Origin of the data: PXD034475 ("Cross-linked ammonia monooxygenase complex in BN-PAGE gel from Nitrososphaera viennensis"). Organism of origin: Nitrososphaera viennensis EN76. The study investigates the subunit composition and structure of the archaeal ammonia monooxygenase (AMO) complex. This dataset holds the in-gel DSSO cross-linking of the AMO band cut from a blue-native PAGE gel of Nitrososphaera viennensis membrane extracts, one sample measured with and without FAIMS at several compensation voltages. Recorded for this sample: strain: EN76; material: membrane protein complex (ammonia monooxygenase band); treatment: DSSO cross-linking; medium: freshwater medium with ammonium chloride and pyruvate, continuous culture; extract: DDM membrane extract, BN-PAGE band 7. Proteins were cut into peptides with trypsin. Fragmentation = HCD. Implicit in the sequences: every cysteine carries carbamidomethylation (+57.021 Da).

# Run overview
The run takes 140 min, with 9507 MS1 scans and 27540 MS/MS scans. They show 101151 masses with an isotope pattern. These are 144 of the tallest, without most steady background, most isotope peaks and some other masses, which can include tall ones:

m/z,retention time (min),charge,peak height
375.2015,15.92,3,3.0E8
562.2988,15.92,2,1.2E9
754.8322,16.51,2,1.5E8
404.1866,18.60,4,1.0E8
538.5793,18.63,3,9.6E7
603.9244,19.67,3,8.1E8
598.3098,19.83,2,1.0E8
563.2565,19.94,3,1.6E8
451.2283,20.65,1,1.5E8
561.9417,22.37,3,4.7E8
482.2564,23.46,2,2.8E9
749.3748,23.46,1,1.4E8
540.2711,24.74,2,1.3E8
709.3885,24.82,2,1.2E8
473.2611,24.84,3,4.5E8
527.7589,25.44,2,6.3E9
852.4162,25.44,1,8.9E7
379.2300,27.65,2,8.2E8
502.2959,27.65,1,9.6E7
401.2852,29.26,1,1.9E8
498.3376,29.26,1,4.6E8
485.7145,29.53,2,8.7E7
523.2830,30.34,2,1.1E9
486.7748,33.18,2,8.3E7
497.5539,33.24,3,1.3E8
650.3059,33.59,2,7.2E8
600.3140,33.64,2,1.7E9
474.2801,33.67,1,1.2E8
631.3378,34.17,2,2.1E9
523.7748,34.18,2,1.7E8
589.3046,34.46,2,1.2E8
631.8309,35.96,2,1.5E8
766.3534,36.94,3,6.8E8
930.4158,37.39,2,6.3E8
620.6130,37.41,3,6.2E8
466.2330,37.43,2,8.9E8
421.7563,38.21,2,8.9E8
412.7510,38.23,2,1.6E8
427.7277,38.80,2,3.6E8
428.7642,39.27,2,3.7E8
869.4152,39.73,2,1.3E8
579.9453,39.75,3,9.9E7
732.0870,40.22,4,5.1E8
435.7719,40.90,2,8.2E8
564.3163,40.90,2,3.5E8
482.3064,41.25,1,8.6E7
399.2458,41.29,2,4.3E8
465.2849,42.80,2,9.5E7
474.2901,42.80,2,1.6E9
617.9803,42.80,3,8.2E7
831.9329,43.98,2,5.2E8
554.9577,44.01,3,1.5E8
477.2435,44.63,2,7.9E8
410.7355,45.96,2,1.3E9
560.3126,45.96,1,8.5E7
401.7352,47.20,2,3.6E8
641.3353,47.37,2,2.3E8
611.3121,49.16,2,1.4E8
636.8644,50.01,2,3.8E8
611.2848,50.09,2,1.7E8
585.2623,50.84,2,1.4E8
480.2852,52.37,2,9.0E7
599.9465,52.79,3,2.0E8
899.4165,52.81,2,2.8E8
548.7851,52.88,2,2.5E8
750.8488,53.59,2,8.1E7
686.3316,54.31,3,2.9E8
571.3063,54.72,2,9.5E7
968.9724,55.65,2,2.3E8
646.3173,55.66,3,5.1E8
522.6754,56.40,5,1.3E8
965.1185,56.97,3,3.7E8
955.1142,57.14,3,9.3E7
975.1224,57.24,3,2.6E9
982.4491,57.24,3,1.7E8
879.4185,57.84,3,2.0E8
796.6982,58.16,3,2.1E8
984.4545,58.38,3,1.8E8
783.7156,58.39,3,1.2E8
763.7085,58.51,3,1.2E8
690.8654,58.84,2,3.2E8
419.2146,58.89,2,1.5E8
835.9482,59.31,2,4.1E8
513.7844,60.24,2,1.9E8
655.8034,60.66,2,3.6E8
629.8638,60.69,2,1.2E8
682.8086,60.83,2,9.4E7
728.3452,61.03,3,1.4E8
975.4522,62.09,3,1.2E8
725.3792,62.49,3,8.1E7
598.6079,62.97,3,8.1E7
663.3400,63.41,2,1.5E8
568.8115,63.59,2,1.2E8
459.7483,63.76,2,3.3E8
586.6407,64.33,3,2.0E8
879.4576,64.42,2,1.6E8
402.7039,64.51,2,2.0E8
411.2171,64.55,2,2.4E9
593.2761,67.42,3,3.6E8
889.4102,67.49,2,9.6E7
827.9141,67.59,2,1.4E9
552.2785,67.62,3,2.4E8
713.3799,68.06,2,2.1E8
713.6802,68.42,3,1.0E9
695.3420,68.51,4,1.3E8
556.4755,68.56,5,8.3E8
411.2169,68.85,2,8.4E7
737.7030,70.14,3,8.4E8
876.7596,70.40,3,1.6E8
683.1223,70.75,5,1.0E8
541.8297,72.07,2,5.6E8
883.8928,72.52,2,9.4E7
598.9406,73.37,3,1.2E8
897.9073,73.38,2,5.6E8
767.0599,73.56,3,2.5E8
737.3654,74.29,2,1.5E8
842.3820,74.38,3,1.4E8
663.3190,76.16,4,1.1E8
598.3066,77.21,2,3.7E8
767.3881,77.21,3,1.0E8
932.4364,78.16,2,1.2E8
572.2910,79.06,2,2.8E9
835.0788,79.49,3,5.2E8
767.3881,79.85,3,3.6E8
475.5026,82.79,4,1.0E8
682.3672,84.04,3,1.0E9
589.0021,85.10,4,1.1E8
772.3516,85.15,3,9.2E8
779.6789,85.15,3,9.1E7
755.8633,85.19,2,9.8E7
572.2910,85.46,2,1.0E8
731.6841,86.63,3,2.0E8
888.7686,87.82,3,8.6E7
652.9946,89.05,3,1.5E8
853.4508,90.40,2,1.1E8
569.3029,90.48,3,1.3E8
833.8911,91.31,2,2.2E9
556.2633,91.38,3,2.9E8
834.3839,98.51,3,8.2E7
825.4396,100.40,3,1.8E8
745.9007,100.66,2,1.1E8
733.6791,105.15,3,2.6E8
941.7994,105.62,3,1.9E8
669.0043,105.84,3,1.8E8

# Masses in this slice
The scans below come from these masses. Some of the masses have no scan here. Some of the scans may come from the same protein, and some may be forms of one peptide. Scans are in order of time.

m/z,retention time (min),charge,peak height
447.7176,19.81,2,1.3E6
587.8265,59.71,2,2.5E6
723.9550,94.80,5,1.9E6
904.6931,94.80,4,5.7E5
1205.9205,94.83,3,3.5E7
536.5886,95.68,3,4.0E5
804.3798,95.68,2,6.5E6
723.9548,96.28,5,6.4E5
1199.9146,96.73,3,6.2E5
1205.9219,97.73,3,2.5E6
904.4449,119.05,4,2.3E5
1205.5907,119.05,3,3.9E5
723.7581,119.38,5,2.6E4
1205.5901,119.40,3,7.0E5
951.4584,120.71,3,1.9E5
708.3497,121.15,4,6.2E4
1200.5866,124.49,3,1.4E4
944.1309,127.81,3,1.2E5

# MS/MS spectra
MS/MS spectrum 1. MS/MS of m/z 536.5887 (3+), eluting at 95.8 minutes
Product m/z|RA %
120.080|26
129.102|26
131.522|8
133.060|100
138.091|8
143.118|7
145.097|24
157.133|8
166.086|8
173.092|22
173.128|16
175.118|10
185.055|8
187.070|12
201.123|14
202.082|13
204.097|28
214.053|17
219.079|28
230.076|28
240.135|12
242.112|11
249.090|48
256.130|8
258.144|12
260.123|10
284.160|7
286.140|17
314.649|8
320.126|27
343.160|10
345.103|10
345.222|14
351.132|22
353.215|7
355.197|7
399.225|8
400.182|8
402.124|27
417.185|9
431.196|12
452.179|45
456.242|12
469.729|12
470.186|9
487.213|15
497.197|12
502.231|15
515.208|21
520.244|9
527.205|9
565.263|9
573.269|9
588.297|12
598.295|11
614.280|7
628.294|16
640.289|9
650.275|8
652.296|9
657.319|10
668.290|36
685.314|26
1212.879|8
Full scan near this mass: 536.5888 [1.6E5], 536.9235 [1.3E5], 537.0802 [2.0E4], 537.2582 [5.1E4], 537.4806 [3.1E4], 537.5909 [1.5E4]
What each peak is: 133.060 [y1], 145.097 [TA-28 internal], 173.092 [TA internal], 173.128 [VT-28 internal], 187.070 [y2-17], 201.123 [VT internal], 202.082 [a2], 204.097 [y2], 219.079 [M(+15.99)A internal], 230.076 [b2], 240.135 [GVT-18 internal], 242.112 [TAS-18 internal], 249.090 [TM(+15.99) internal], 258.144 [GVT internal], 260.123 [TAS internal], 286.140 [DGL internal], 320.126 [TM(+15.99)A internal], 345.103 [b3], 351.132 [y3], 399.225 [DGLL internal], 402.124 [b4], 452.179 [y4], 487.213 [a5], 497.197 [b5-18], 515.208 [b5], 565.263 [y5], 588.297 [y6-64], 628.294 [b6], 652.296 [y6], 657.319 [a7], 668.290 [b7-17], 685.314 [b7]
Proposed sequence: NDDGLLGVTASITM(+15.99)AN (firm, 99%)
Source protein: Uncharacterized protein (NVIE_016740, A0A060HS03)

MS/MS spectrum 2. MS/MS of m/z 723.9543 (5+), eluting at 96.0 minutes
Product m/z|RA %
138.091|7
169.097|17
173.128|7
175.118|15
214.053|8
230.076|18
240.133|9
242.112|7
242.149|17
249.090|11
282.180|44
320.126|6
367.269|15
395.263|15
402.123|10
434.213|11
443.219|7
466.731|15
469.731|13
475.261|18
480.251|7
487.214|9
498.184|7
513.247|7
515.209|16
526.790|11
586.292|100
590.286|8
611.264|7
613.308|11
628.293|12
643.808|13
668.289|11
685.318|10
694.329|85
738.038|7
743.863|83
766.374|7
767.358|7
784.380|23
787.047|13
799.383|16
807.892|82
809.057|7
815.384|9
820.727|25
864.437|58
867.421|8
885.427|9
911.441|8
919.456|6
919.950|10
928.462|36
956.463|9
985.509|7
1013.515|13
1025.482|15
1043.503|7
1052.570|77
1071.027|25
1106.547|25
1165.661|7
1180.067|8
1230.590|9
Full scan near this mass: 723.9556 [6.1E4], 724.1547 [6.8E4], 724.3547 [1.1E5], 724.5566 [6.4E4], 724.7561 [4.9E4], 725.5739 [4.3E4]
Against scan 1, this peptide measures about 2007.99 Da heavier. Shared peaks include that scan's b2, b4, b5, b6 and b7.
What each peak is: 175.118 [y1], 230.076 [b2], 242.149 [IQ internal], 249.090 [TM(+15.99) internal], 320.126 [TM(+15.99)A internal], 402.123 [b4], 475.261 [y4], 480.251 [y8(2+)], 487.214 [a5], 498.184 [b5-17], 515.209 [b5], 586.292 [y10(2+)], 590.286 [y5], 611.264 [b6-17], 628.293 [b6], 643.808 [y11(2+)], 668.289 [b7-17], 685.318 [b7], 694.329 [y12(2+)], 738.038 [y20(3+)], 743.863 [y13(2+)], 766.374 [b8-18], 767.358 [b8-17], 784.380 [b8], 787.047 [y21(3+)], 799.383 [y14-17(2+)], 807.892 [y14(2+)], 820.727 [y22(3+)], 864.437 [y15(2+)], 867.421 [b9-18], 885.427 [b9], 919.456 [y16-18(2+)], 919.950 [y16-17(2+)], 928.462 [y16(2+)], 956.463 [b10], 1013.515 [y18(2+)], 1025.482 [b11-18], 1043.503 [b11], 1071.027 [y19(2+)], 1106.547 [y20(2+)], 1180.067 [y21(2+)], 1230.590 [y22(2+)]
Proposed sequence: NDDGLLGVTASITM(+15.99)AN(+0.98)GIQLQVTDPDRNVDTAQR (firm, 99%)
Source protein: Uncharacterized protein (NVIE_016740, A0A060HS03)

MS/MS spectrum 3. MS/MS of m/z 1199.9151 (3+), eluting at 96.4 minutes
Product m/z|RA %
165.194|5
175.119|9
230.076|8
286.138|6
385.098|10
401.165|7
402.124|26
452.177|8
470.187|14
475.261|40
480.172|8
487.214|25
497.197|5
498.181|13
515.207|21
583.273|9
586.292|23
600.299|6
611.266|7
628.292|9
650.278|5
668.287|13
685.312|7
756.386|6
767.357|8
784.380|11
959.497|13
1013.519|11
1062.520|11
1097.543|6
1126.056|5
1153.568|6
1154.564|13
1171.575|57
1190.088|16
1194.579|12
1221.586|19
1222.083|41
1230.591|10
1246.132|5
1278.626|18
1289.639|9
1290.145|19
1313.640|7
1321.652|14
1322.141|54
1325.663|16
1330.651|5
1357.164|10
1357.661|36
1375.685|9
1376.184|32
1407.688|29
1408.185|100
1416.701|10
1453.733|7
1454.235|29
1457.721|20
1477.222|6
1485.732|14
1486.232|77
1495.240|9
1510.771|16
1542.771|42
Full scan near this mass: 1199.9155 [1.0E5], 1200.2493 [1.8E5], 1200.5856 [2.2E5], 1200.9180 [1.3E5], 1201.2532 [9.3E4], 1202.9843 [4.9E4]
What each peak is: 175.119 [y1], 230.076 [b2], 286.138 [DGL internal], 385.098 [b4-17], 401.165 [DDGL internal], 402.124 [b4], 475.261 [y4], 487.214 [a5], 497.197 [b5-18], 498.181 [b5-17], 515.207 [b5], 586.292 [y10(2+)], 600.299 [a6], 611.266 [b6-17], 628.292 [b6], 668.287 [b7-17], 685.312 [b7], 756.386 [a8], 767.357 [b8-17], 784.380 [b8], 959.497 [y8], 1013.519 [y18(2+)], 1097.543 [y20(2+)], 1153.568 [y10-18], 1171.575 [y10], 1221.586 [y22(2+)], 1222.083 [y22(2+) 13C], 1289.639 [y24-64(2+)], 1290.145 [y24-64(2+) 13C], 1321.652 [y24(2+)], 1357.164 [y25(2+)], 1375.685 [y26-64(2+)], 1407.688 [y26(2+)], 1453.733 [y28-64(2+)], 1477.222 [y28-17(2+)], 1485.732 [y28(2+)]
Proposed sequence: NDDGLLGVTASITM(+15.99)AN(-17.03)GIQLQVTDPDRNVDTAQR (speculative, 35%)
Source protein: Uncharacterized protein (NVIE_016740, A0A060HS03), if the peptide is right

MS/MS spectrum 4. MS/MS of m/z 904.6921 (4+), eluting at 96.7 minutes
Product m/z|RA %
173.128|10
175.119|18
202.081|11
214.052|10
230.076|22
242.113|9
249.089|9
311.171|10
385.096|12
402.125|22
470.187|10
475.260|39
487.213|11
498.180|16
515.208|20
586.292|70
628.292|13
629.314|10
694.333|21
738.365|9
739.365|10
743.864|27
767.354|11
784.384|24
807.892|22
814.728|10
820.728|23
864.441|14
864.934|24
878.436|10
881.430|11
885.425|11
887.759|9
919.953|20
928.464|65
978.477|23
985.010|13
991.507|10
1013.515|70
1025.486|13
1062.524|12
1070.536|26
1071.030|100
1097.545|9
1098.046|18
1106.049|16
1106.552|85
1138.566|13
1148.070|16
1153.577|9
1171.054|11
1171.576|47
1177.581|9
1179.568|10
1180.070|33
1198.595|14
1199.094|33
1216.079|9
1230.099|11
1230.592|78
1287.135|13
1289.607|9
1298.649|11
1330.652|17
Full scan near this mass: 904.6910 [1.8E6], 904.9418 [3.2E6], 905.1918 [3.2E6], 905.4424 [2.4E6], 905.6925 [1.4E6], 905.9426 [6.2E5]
The same neutral mass as scan 2, in a different charge state. Shared peaks include that scan's y15(2+), y16(2+), y18(2+), y19(2+), y20(2+), y21(2+), y22(2+) and y22(3+).
What each peak is: 175.119 [y1], 202.081 [a2], 230.076 [b2], 249.089 [TM(+15.99) internal], 385.096 [b4-17], 402.125 [b4], 475.260 [y4], 487.213 [a5], 498.180 [b5-17], 515.208 [b5], 586.292 [y10(2+)], 628.292 [b6], 694.333 [y12(2+)], 743.864 [y13(2+)], 767.354 [b8-17], 784.384 [b8], 807.892 [y14(2+)], 820.728 [y22(3+)], 864.441 [y15(2+)], 885.425 [b9], 919.953 [y16-17(2+)], 928.464 [y16(2+)], 985.010 [y17(2+)], 1013.515 [y18(2+)], 1025.486 [b11-18], 1062.524 [y19-17(2+)], 1071.030 [y19(2+)], 1097.545 [y20-18(2+)], 1098.046 [y20-17(2+)], 1106.552 [y20(2+)], 1138.566 [b12-18], 1148.070 [y21-64(2+)], 1153.577 [y10-18], 1171.054 [y21-18(2+)], 1171.576 [y10], 1180.070 [y21(2+)], 1198.595 [y22-64(2+)], 1199.094 [y22-64(2+) 13C], 1230.592 [y22(2+)], 1287.135 [y23(2+)], 1298.649 [y24-64(2+)], 1330.652 [y24(2+)]
Proposed sequence: NDDGLLGVTASITM(+15.99)AN(+0.98)GIQLQVTDPDRNVDTAQR (firm, 98%)
Source protein: Uncharacterized protein (NVIE_016740, A0A060HS03)

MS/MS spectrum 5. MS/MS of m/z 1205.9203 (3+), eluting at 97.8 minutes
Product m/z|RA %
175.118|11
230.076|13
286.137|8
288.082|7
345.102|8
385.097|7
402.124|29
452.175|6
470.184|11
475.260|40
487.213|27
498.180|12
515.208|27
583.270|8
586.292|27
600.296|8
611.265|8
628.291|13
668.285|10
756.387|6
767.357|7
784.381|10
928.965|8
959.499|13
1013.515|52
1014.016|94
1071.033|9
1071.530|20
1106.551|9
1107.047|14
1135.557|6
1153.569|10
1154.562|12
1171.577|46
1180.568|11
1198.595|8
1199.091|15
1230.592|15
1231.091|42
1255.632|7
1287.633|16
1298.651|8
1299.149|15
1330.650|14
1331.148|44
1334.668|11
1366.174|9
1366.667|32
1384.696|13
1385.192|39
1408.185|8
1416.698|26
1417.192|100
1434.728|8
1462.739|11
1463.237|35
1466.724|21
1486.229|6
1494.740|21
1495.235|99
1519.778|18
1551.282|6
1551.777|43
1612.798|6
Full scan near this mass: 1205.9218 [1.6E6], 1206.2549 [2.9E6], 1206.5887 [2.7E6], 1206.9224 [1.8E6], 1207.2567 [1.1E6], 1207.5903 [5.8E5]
The same neutral mass as scan 4, at another charge. The peaks in common include scan 4's y4, y10, y10(2+), y18(2+), y19(2+), y20(2+), y22(2+) and y24(2+).
What each peak is: 175.118 [y1], 230.076 [b2], 286.137 [DGL internal], 288.082 [DDG internal], 345.102 [b3], 385.097 [b4-17], 402.124 [b4], 475.260 [y4], 487.213 [a5], 498.180 [b5-17], 515.208 [b5], 586.292 [y10(2+)], 600.296 [a6], 611.265 [b6-17], 628.291 [b6], 668.285 [b7-17], 756.387 [a8], 767.357 [b8-17], 784.381 [b8], 959.499 [y8], 1013.515 [y18(2+)], 1014.016 [y18(2+) 13C], 1071.033 [y19(2+)], 1071.530 [y19(2+) 13C], 1106.551 [y20(2+)], 1107.047 [y20(2+) 13C], 1153.569 [y10-18], 1154.562 [y10-17], 1171.577 [y10], 1198.595 [y22-64(2+)], 1199.091 [y22-64(2+) 13C], 1230.592 [y22(2+)], 1231.091 [y22(2+) 13C], 1298.651 [y24-64(2+)], 1299.149 [y24-64(2+) 13C], 1330.650 [y24(2+)], 1366.174 [y25(2+)], 1384.696 [y26-64(2+)], 1385.192 [y26-64(2+) 13C], 1408.185 [y26-17(2+)], 1416.698 [y26(2+)], 1462.739 [y28-64(2+)], 1463.237 [y28-64(2+) 13C], 1486.229 [y28-17(2+)], 1494.740 [y28(2+)], 1551.282 [y29(2+)]
Proposed sequence: NDDGLLGVTASITM(+15.99)AN(+0.98)GIQLQVTDPDRNVDTAQR (good, 85%)
Source protein: Uncharacterized protein (NVIE_016740, A0A060HS03)

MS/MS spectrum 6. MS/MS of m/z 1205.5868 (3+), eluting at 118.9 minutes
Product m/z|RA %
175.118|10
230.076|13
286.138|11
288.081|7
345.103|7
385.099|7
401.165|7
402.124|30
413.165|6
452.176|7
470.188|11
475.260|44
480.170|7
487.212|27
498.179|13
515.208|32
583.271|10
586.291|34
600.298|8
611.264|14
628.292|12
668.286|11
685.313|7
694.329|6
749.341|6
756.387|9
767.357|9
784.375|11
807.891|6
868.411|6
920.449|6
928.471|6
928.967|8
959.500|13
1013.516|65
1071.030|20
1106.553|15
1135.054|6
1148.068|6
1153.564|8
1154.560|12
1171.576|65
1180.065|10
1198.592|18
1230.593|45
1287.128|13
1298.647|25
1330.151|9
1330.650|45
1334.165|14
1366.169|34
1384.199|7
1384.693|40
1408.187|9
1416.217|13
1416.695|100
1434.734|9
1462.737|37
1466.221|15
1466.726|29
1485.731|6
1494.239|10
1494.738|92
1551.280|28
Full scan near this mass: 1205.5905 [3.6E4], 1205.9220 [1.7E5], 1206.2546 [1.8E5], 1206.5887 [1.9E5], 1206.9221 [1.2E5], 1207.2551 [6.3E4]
Relative to scan 2, the neutral mass is about 1.00 Da lighter. The peaks in common include scan 2's b8, y1, y4, y10(2+), y12(2+), y14(2+), y16(2+) and y18(2+).
What each peak is: 175.118 [y1], 230.076 [b2], 286.138 [DGL internal], 288.081 [DDG internal], 345.103 [b3], 385.099 [b4-17], 401.165 [DDGL internal], 402.124 [b4], 475.260 [y4], 487.212 [a5], 498.179 [b5-17], 515.208 [b5], 586.291 [y10(2+)], 600.298 [a6], 611.264 [b6-17], 628.292 [b6], 668.286 [b7-17], 685.313 [b7], 694.329 [y12(2+)], 756.387 [a8], 767.357 [b8-17], 784.375 [b8], 807.891 [y14(2+)], 928.471 [y16(2+)], 928.967 [y16(2+) 13C], 959.500 [y8], 1013.516 [y18(2+)], 1153.564 [y10-18], 1154.560 [y10-17], 1171.576 [y10], 1330.151 [y24(2+)], 1485.731 [y28-17(2+)], 1494.239 [y28(2+)]
Proposed sequence: NDDGLLGVTASITM(+15.99)ANGIQLQVTDPDRNVDTAQR (good, 90%)
Source protein: Uncharacterized protein (NVIE_016740, A0A060HS03)

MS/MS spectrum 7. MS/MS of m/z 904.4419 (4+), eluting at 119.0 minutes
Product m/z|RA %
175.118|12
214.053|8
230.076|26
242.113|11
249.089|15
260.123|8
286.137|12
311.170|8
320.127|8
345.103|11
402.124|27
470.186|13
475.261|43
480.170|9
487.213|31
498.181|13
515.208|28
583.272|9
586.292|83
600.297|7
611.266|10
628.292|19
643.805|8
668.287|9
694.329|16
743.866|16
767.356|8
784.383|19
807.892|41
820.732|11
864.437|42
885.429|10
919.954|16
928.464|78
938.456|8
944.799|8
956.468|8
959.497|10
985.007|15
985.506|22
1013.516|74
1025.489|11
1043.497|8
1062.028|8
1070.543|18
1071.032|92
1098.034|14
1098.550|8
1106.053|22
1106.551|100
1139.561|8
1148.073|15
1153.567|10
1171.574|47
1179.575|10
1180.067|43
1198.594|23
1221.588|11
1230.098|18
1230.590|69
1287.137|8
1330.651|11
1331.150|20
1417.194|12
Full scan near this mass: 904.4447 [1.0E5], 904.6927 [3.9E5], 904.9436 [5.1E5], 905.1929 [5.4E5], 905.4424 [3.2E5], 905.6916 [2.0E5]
The same neutral mass as scan 6, in a different charge state and at about the same time. Recurring here: scan 6's y4, y8, y10, y10(2+), y12(2+), y14(2+), y16(2+) and y18(2+).
What each peak is: 175.118 [y1], 230.076 [b2], 242.113 [TAS-18 internal], 249.089 [TM(+15.99) internal], 260.123 [TAS internal], 286.137 [DGL internal], 320.127 [TM(+15.99)A internal], 345.103 [b3], 402.124 [b4], 475.261 [y4], 487.213 [a5], 498.181 [b5-17], 515.208 [b5], 586.292 [y10(2+)], 600.297 [a6], 611.266 [b6-17], 628.292 [b6], 643.805 [y11(2+)], 668.287 [b7-17], 694.329 [y12(2+)], 743.866 [y13(2+)], 767.356 [b8-17], 784.383 [b8], 807.892 [y14(2+)], 864.437 [y15(2+)], 885.429 [b9], 919.954 [y16-17(2+)], 928.464 [y16(2+)], 938.456 [b10-18], 956.468 [b10], 959.497 [y8], 985.007 [y17(2+)], 985.506 [y17(2+) 13C], 1013.516 [y18(2+)], 1025.489 [b11-18], 1043.497 [b11], 1062.028 [y19-17(2+)], 1070.543 [y19(2+)], 1106.053 [y20(2+)], 1139.561 [b12-17], 1153.567 [y10-18], 1171.574 [y10], 1179.575 [y21(2+)], 1221.588 [y22-17(2+)], 1230.098 [y22(2+)]
Proposed sequence: NDDGLLGVTASITM(+15.99)ANGIQLQVTDPDRNVDTAQR (firm, 99%)
Source protein: Uncharacterized protein (NVIE_016740, A0A060HS03)

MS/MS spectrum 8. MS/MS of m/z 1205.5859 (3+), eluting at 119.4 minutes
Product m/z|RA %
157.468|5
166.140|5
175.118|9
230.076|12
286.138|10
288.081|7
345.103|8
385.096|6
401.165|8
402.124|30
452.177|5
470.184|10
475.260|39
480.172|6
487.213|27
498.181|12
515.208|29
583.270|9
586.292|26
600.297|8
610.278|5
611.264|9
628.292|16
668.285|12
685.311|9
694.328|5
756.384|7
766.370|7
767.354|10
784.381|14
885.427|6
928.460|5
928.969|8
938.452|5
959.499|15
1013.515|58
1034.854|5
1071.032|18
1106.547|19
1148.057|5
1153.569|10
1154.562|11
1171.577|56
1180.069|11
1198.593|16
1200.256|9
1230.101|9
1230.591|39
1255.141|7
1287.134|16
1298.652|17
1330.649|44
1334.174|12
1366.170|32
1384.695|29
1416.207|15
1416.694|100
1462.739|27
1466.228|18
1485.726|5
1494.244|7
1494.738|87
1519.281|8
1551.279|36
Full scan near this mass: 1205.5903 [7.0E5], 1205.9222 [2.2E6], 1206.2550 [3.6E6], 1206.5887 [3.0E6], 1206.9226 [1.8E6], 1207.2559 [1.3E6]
The same neutral mass as scan 7, at another charge and at about the same time. Shared peaks include scan 7's y4, y8, y10, y10(2+), y12(2+), y16(2+), y18(2+) and y22(2+).
What each peak is: 175.118 [y1], 230.076 [b2], 286.138 [DGL internal], 288.081 [DDG internal], 345.103 [b3], 385.096 [b4-17], 401.165 [DDGL internal], 402.124 [b4], 475.260 [y4], 487.213 [a5], 498.181 [b5-17], 515.208 [b5], 586.292 [y10(2+)], 600.297 [a6], 610.278 [b6-18], 611.264 [b6-17], 628.292 [b6], 668.285 [b7-17], 685.311 [b7], 694.328 [y12(2+)], 756.384 [a8], 766.370 [b8-18], 767.354 [b8-17], 784.381 [b8], 885.427 [b9], 928.460 [y16(2+)], 928.969 [y16(2+) 13C], 938.452 [b10-18], 959.499 [y8], 1013.515 [y18(2+)], 1153.569 [y10-18], 1154.562 [y10-18 13C], 1171.577 [y10], 1230.101 [y22(2+)], 1416.207 [y26(2+)], 1485.726 [y28-17(2+)], 1494.244 [y28(2+)]
Proposed sequence: NDDGLLGVTASITM(+15.99)ANGIQLQVTDPDRNVDTAQR (good, 90%)
Source protein: Uncharacterized protein (NVIE_016740, A0A060HS03)

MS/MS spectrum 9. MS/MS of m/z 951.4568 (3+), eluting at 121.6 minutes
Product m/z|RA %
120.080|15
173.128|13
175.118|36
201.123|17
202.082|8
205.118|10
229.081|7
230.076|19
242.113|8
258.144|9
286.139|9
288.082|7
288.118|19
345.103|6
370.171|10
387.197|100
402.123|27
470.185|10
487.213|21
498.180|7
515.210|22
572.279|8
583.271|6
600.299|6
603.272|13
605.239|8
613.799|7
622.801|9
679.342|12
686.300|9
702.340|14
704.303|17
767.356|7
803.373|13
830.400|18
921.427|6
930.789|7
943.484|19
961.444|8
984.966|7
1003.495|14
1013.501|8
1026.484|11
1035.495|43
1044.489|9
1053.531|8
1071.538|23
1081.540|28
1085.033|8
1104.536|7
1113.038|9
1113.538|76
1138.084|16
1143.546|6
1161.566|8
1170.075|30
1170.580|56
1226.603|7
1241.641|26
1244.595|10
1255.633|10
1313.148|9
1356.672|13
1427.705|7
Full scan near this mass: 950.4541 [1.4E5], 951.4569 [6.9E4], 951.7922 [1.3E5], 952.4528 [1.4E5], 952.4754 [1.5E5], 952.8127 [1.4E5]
What each peak is: none
Proposed sequence: none found

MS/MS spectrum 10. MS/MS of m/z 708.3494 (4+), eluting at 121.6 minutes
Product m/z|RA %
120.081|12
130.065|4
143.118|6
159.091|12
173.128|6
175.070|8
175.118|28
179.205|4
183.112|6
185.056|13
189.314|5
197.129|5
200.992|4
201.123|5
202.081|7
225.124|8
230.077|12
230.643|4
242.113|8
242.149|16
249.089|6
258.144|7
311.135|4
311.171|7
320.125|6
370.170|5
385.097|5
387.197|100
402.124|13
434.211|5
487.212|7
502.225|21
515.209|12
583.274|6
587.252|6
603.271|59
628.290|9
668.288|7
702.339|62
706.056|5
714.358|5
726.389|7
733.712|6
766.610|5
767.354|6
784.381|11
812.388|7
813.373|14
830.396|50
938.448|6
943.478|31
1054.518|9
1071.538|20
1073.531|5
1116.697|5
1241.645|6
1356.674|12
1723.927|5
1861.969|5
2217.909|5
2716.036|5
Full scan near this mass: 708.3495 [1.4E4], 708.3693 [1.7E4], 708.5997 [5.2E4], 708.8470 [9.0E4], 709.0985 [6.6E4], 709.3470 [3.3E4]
Against scan 8, the neutral mass is about 784.37 Da lighter. Recurring here: scan 8's b2, b4, b5, b6, b8 and y1.
What each peak is: 173.128 [VT-28 internal], 175.118 [y1], 183.112 [VT-18 internal], 201.123 [VT internal], 202.081 [a2], 230.077 [b2], 242.149 [IQ internal], 249.089 [TM(+15.99) internal], 258.144 [GVT internal], 320.125 [TM(+15.99)A internal], 370.170 [y3-17], 385.097 [b4-17], 387.197 [y3], 402.124 [b4], 487.212 [a5], 502.225 [y4], 515.209 [b5], 603.271 [y5], 628.290 [b6], 668.288 [b7-17], 702.339 [y6], 767.354 [b8-17], 784.381 [b8], 812.388 [y7-18], 813.373 [y7-17], 830.396 [y7], 938.448 [b10-18], 943.478 [y8], 1054.518 [y9-17], 1071.538 [y9], 1073.531 [y20(2+)], 1241.645 [y11]
Proposed sequence: NDDGLLGVTASITM(+15.99)ANGIQLQVTDPDR (firm, 99%)
Source protein: Uncharacterized protein (NVIE_016740, A0A060HS03)

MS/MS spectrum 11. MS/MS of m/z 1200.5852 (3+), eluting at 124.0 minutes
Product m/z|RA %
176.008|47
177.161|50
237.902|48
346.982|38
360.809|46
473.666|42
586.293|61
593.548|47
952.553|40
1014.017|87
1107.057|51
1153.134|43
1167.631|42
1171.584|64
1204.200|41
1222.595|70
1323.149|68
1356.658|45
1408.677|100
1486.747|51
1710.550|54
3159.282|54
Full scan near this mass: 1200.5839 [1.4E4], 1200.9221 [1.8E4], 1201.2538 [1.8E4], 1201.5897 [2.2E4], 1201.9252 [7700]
What each peak is: 586.293 [y10(2+)], 1171.584 [y10], 1222.595 [y22(2+)]
Proposed sequence: NDDGLLGVTASITMAN(+0.98)GIQLQVTDPDRNVDTAQR (speculative, 15%) / NDDGLLGVTASITMANGIQLQ(+0.98)VTDPDRNVDTAQR (speculative, 10%) / NDDGLLGVTASITMANGIQ(+0.98)LQVTDPDRNVDTAQR (speculative, 10%)
Localization is not certain.
Source protein: Uncharacterized protein (NVIE_016740, A0A060HS03), if the peptide is right

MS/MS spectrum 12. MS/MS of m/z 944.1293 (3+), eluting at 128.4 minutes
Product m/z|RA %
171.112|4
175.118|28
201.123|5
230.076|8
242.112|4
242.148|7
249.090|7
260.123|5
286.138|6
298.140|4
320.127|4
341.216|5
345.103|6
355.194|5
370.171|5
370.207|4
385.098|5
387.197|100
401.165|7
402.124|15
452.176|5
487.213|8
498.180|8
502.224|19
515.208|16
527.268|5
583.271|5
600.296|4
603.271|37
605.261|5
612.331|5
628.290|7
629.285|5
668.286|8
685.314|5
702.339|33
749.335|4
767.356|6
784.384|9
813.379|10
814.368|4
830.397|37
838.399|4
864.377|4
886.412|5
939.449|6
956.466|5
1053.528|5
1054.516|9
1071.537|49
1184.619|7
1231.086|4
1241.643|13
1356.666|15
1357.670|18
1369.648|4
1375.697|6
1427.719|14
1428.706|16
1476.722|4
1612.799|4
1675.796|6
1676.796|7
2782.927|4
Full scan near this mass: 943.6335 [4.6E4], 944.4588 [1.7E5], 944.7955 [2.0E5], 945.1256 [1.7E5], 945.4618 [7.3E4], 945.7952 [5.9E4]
Same neutral mass as scan 10, at another charge, but 7 min later. Recurring here: that scan's y1, y3, y4, y5, y6, y7, y9 and y11.
What each peak is: 171.112 [GL internal], 175.118 [y1], 201.123 [VT internal], 230.076 [b2], 242.112 [TAS-18 internal], 242.148 [IQ internal], 249.090 [TM(+15.99) internal], 260.123 [TAS internal], 286.138 [DGL internal], 320.127 [TM(+15.99)A internal], 341.216 [LQV internal], 345.103 [b3], 370.171 [y3-17], 370.207 [QLQ internal], 385.098 [b4-17], 387.197 [y3], 401.165 [DDGL internal], 402.124 [b4], 487.213 [a5], 498.180 [b5-17], 502.224 [y4], 515.208 [b5], 527.268 [y9-18(2+)], 600.296 [a6], 603.271 [y5], 628.290 [b6], 668.286 [b7-17], 685.314 [b7], 702.339 [y6], 767.356 [b8-17], 784.384 [b8], 830.397 [y7], 956.466 [b10], 1053.528 [y9-18], 1054.516 [y9-17], 1071.537 [y9], 1184.619 [y10], 1241.643 [y11]
Proposed sequence: NDDGLLGVTASITM(+15.99)ANGIQLQVTDPDR (firm, 99%)
Source protein: Uncharacterized protein (NVIE_016740, A0A060HS03)

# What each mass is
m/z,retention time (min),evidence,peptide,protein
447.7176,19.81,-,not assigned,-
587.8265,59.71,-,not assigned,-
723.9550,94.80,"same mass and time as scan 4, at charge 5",NDDGLLGVTASITM(+15.99)AN(+0.98)GIQLQVTDPDRNVDTAQR,Uncharacterized protein (A0A060HS03)
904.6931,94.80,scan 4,NDDGLLGVTASITM(+15.99)AN(+0.98)GIQLQVTDPDRNVDTAQR,Uncharacterized protein (A0A060HS03)
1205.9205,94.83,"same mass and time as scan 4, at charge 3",NDDGLLGVTASITM(+15.99)AN(+0.98)GIQLQVTDPDRNVDTAQR,Uncharacterized protein (A0A060HS03)
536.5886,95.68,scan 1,NDDGLLGVTASITM(+15.99)AN,Uncharacterized protein (A0A060HS03)
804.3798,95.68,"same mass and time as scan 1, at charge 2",NDDGLLGVTASITM(+15.99)AN,Uncharacterized protein (A0A060HS03)
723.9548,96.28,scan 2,NDDGLLGVTASITM(+15.99)AN(+0.98)GIQLQVTDPDRNVDTAQR,Uncharacterized protein (A0A060HS03)
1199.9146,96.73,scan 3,NDDGLLGVTASITM(+15.99)AN(-17.03)GIQLQVTDPDRNVDTAQR (only a guess),"Uncharacterized protein (A0A060HS03), if the peptide is right"
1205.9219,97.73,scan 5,NDDGLLGVTASITM(+15.99)AN(+0.98)GIQLQVTDPDRNVDTAQR,Uncharacterized protein (A0A060HS03)
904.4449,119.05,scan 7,NDDGLLGVTASITM(+15.99)ANGIQLQVTDPDRNVDTAQR,Uncharacterized protein (A0A060HS03)
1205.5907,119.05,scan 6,NDDGLLGVTASITM(+15.99)ANGIQLQVTDPDRNVDTAQR,Uncharacterized protein (A0A060HS03)
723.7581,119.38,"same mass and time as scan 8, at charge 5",NDDGLLGVTASITM(+15.99)ANGIQLQVTDPDRNVDTAQR,Uncharacterized protein (A0A060HS03)
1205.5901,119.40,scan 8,NDDGLLGVTASITM(+15.99)ANGIQLQVTDPDRNVDTAQR,Uncharacterized protein (A0A060HS03)
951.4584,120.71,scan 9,not assigned,-
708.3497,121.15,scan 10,NDDGLLGVTASITM(+15.99)ANGIQLQVTDPDR,Uncharacterized protein (A0A060HS03)
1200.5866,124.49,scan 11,NDDGLLGVTASITMAN(+0.98)GIQLQVTDPDRNVDTAQR (only a guess),"Uncharacterized protein (A0A060HS03), if the peptide is right"
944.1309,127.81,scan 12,NDDGLLGVTASITM(+15.99)ANGIQLQVTDPDR,Uncharacterized protein (A0A060HS03)

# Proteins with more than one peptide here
- Scans 1, 2, 4, 5, 6, 7, 8, 10 and 12: 3 peptides of Uncharacterized protein (NVIE_016740, A0A060HS03). These scans cover residues 328-361 of its 1202 residues. Scans 3 and 11 may belong here too.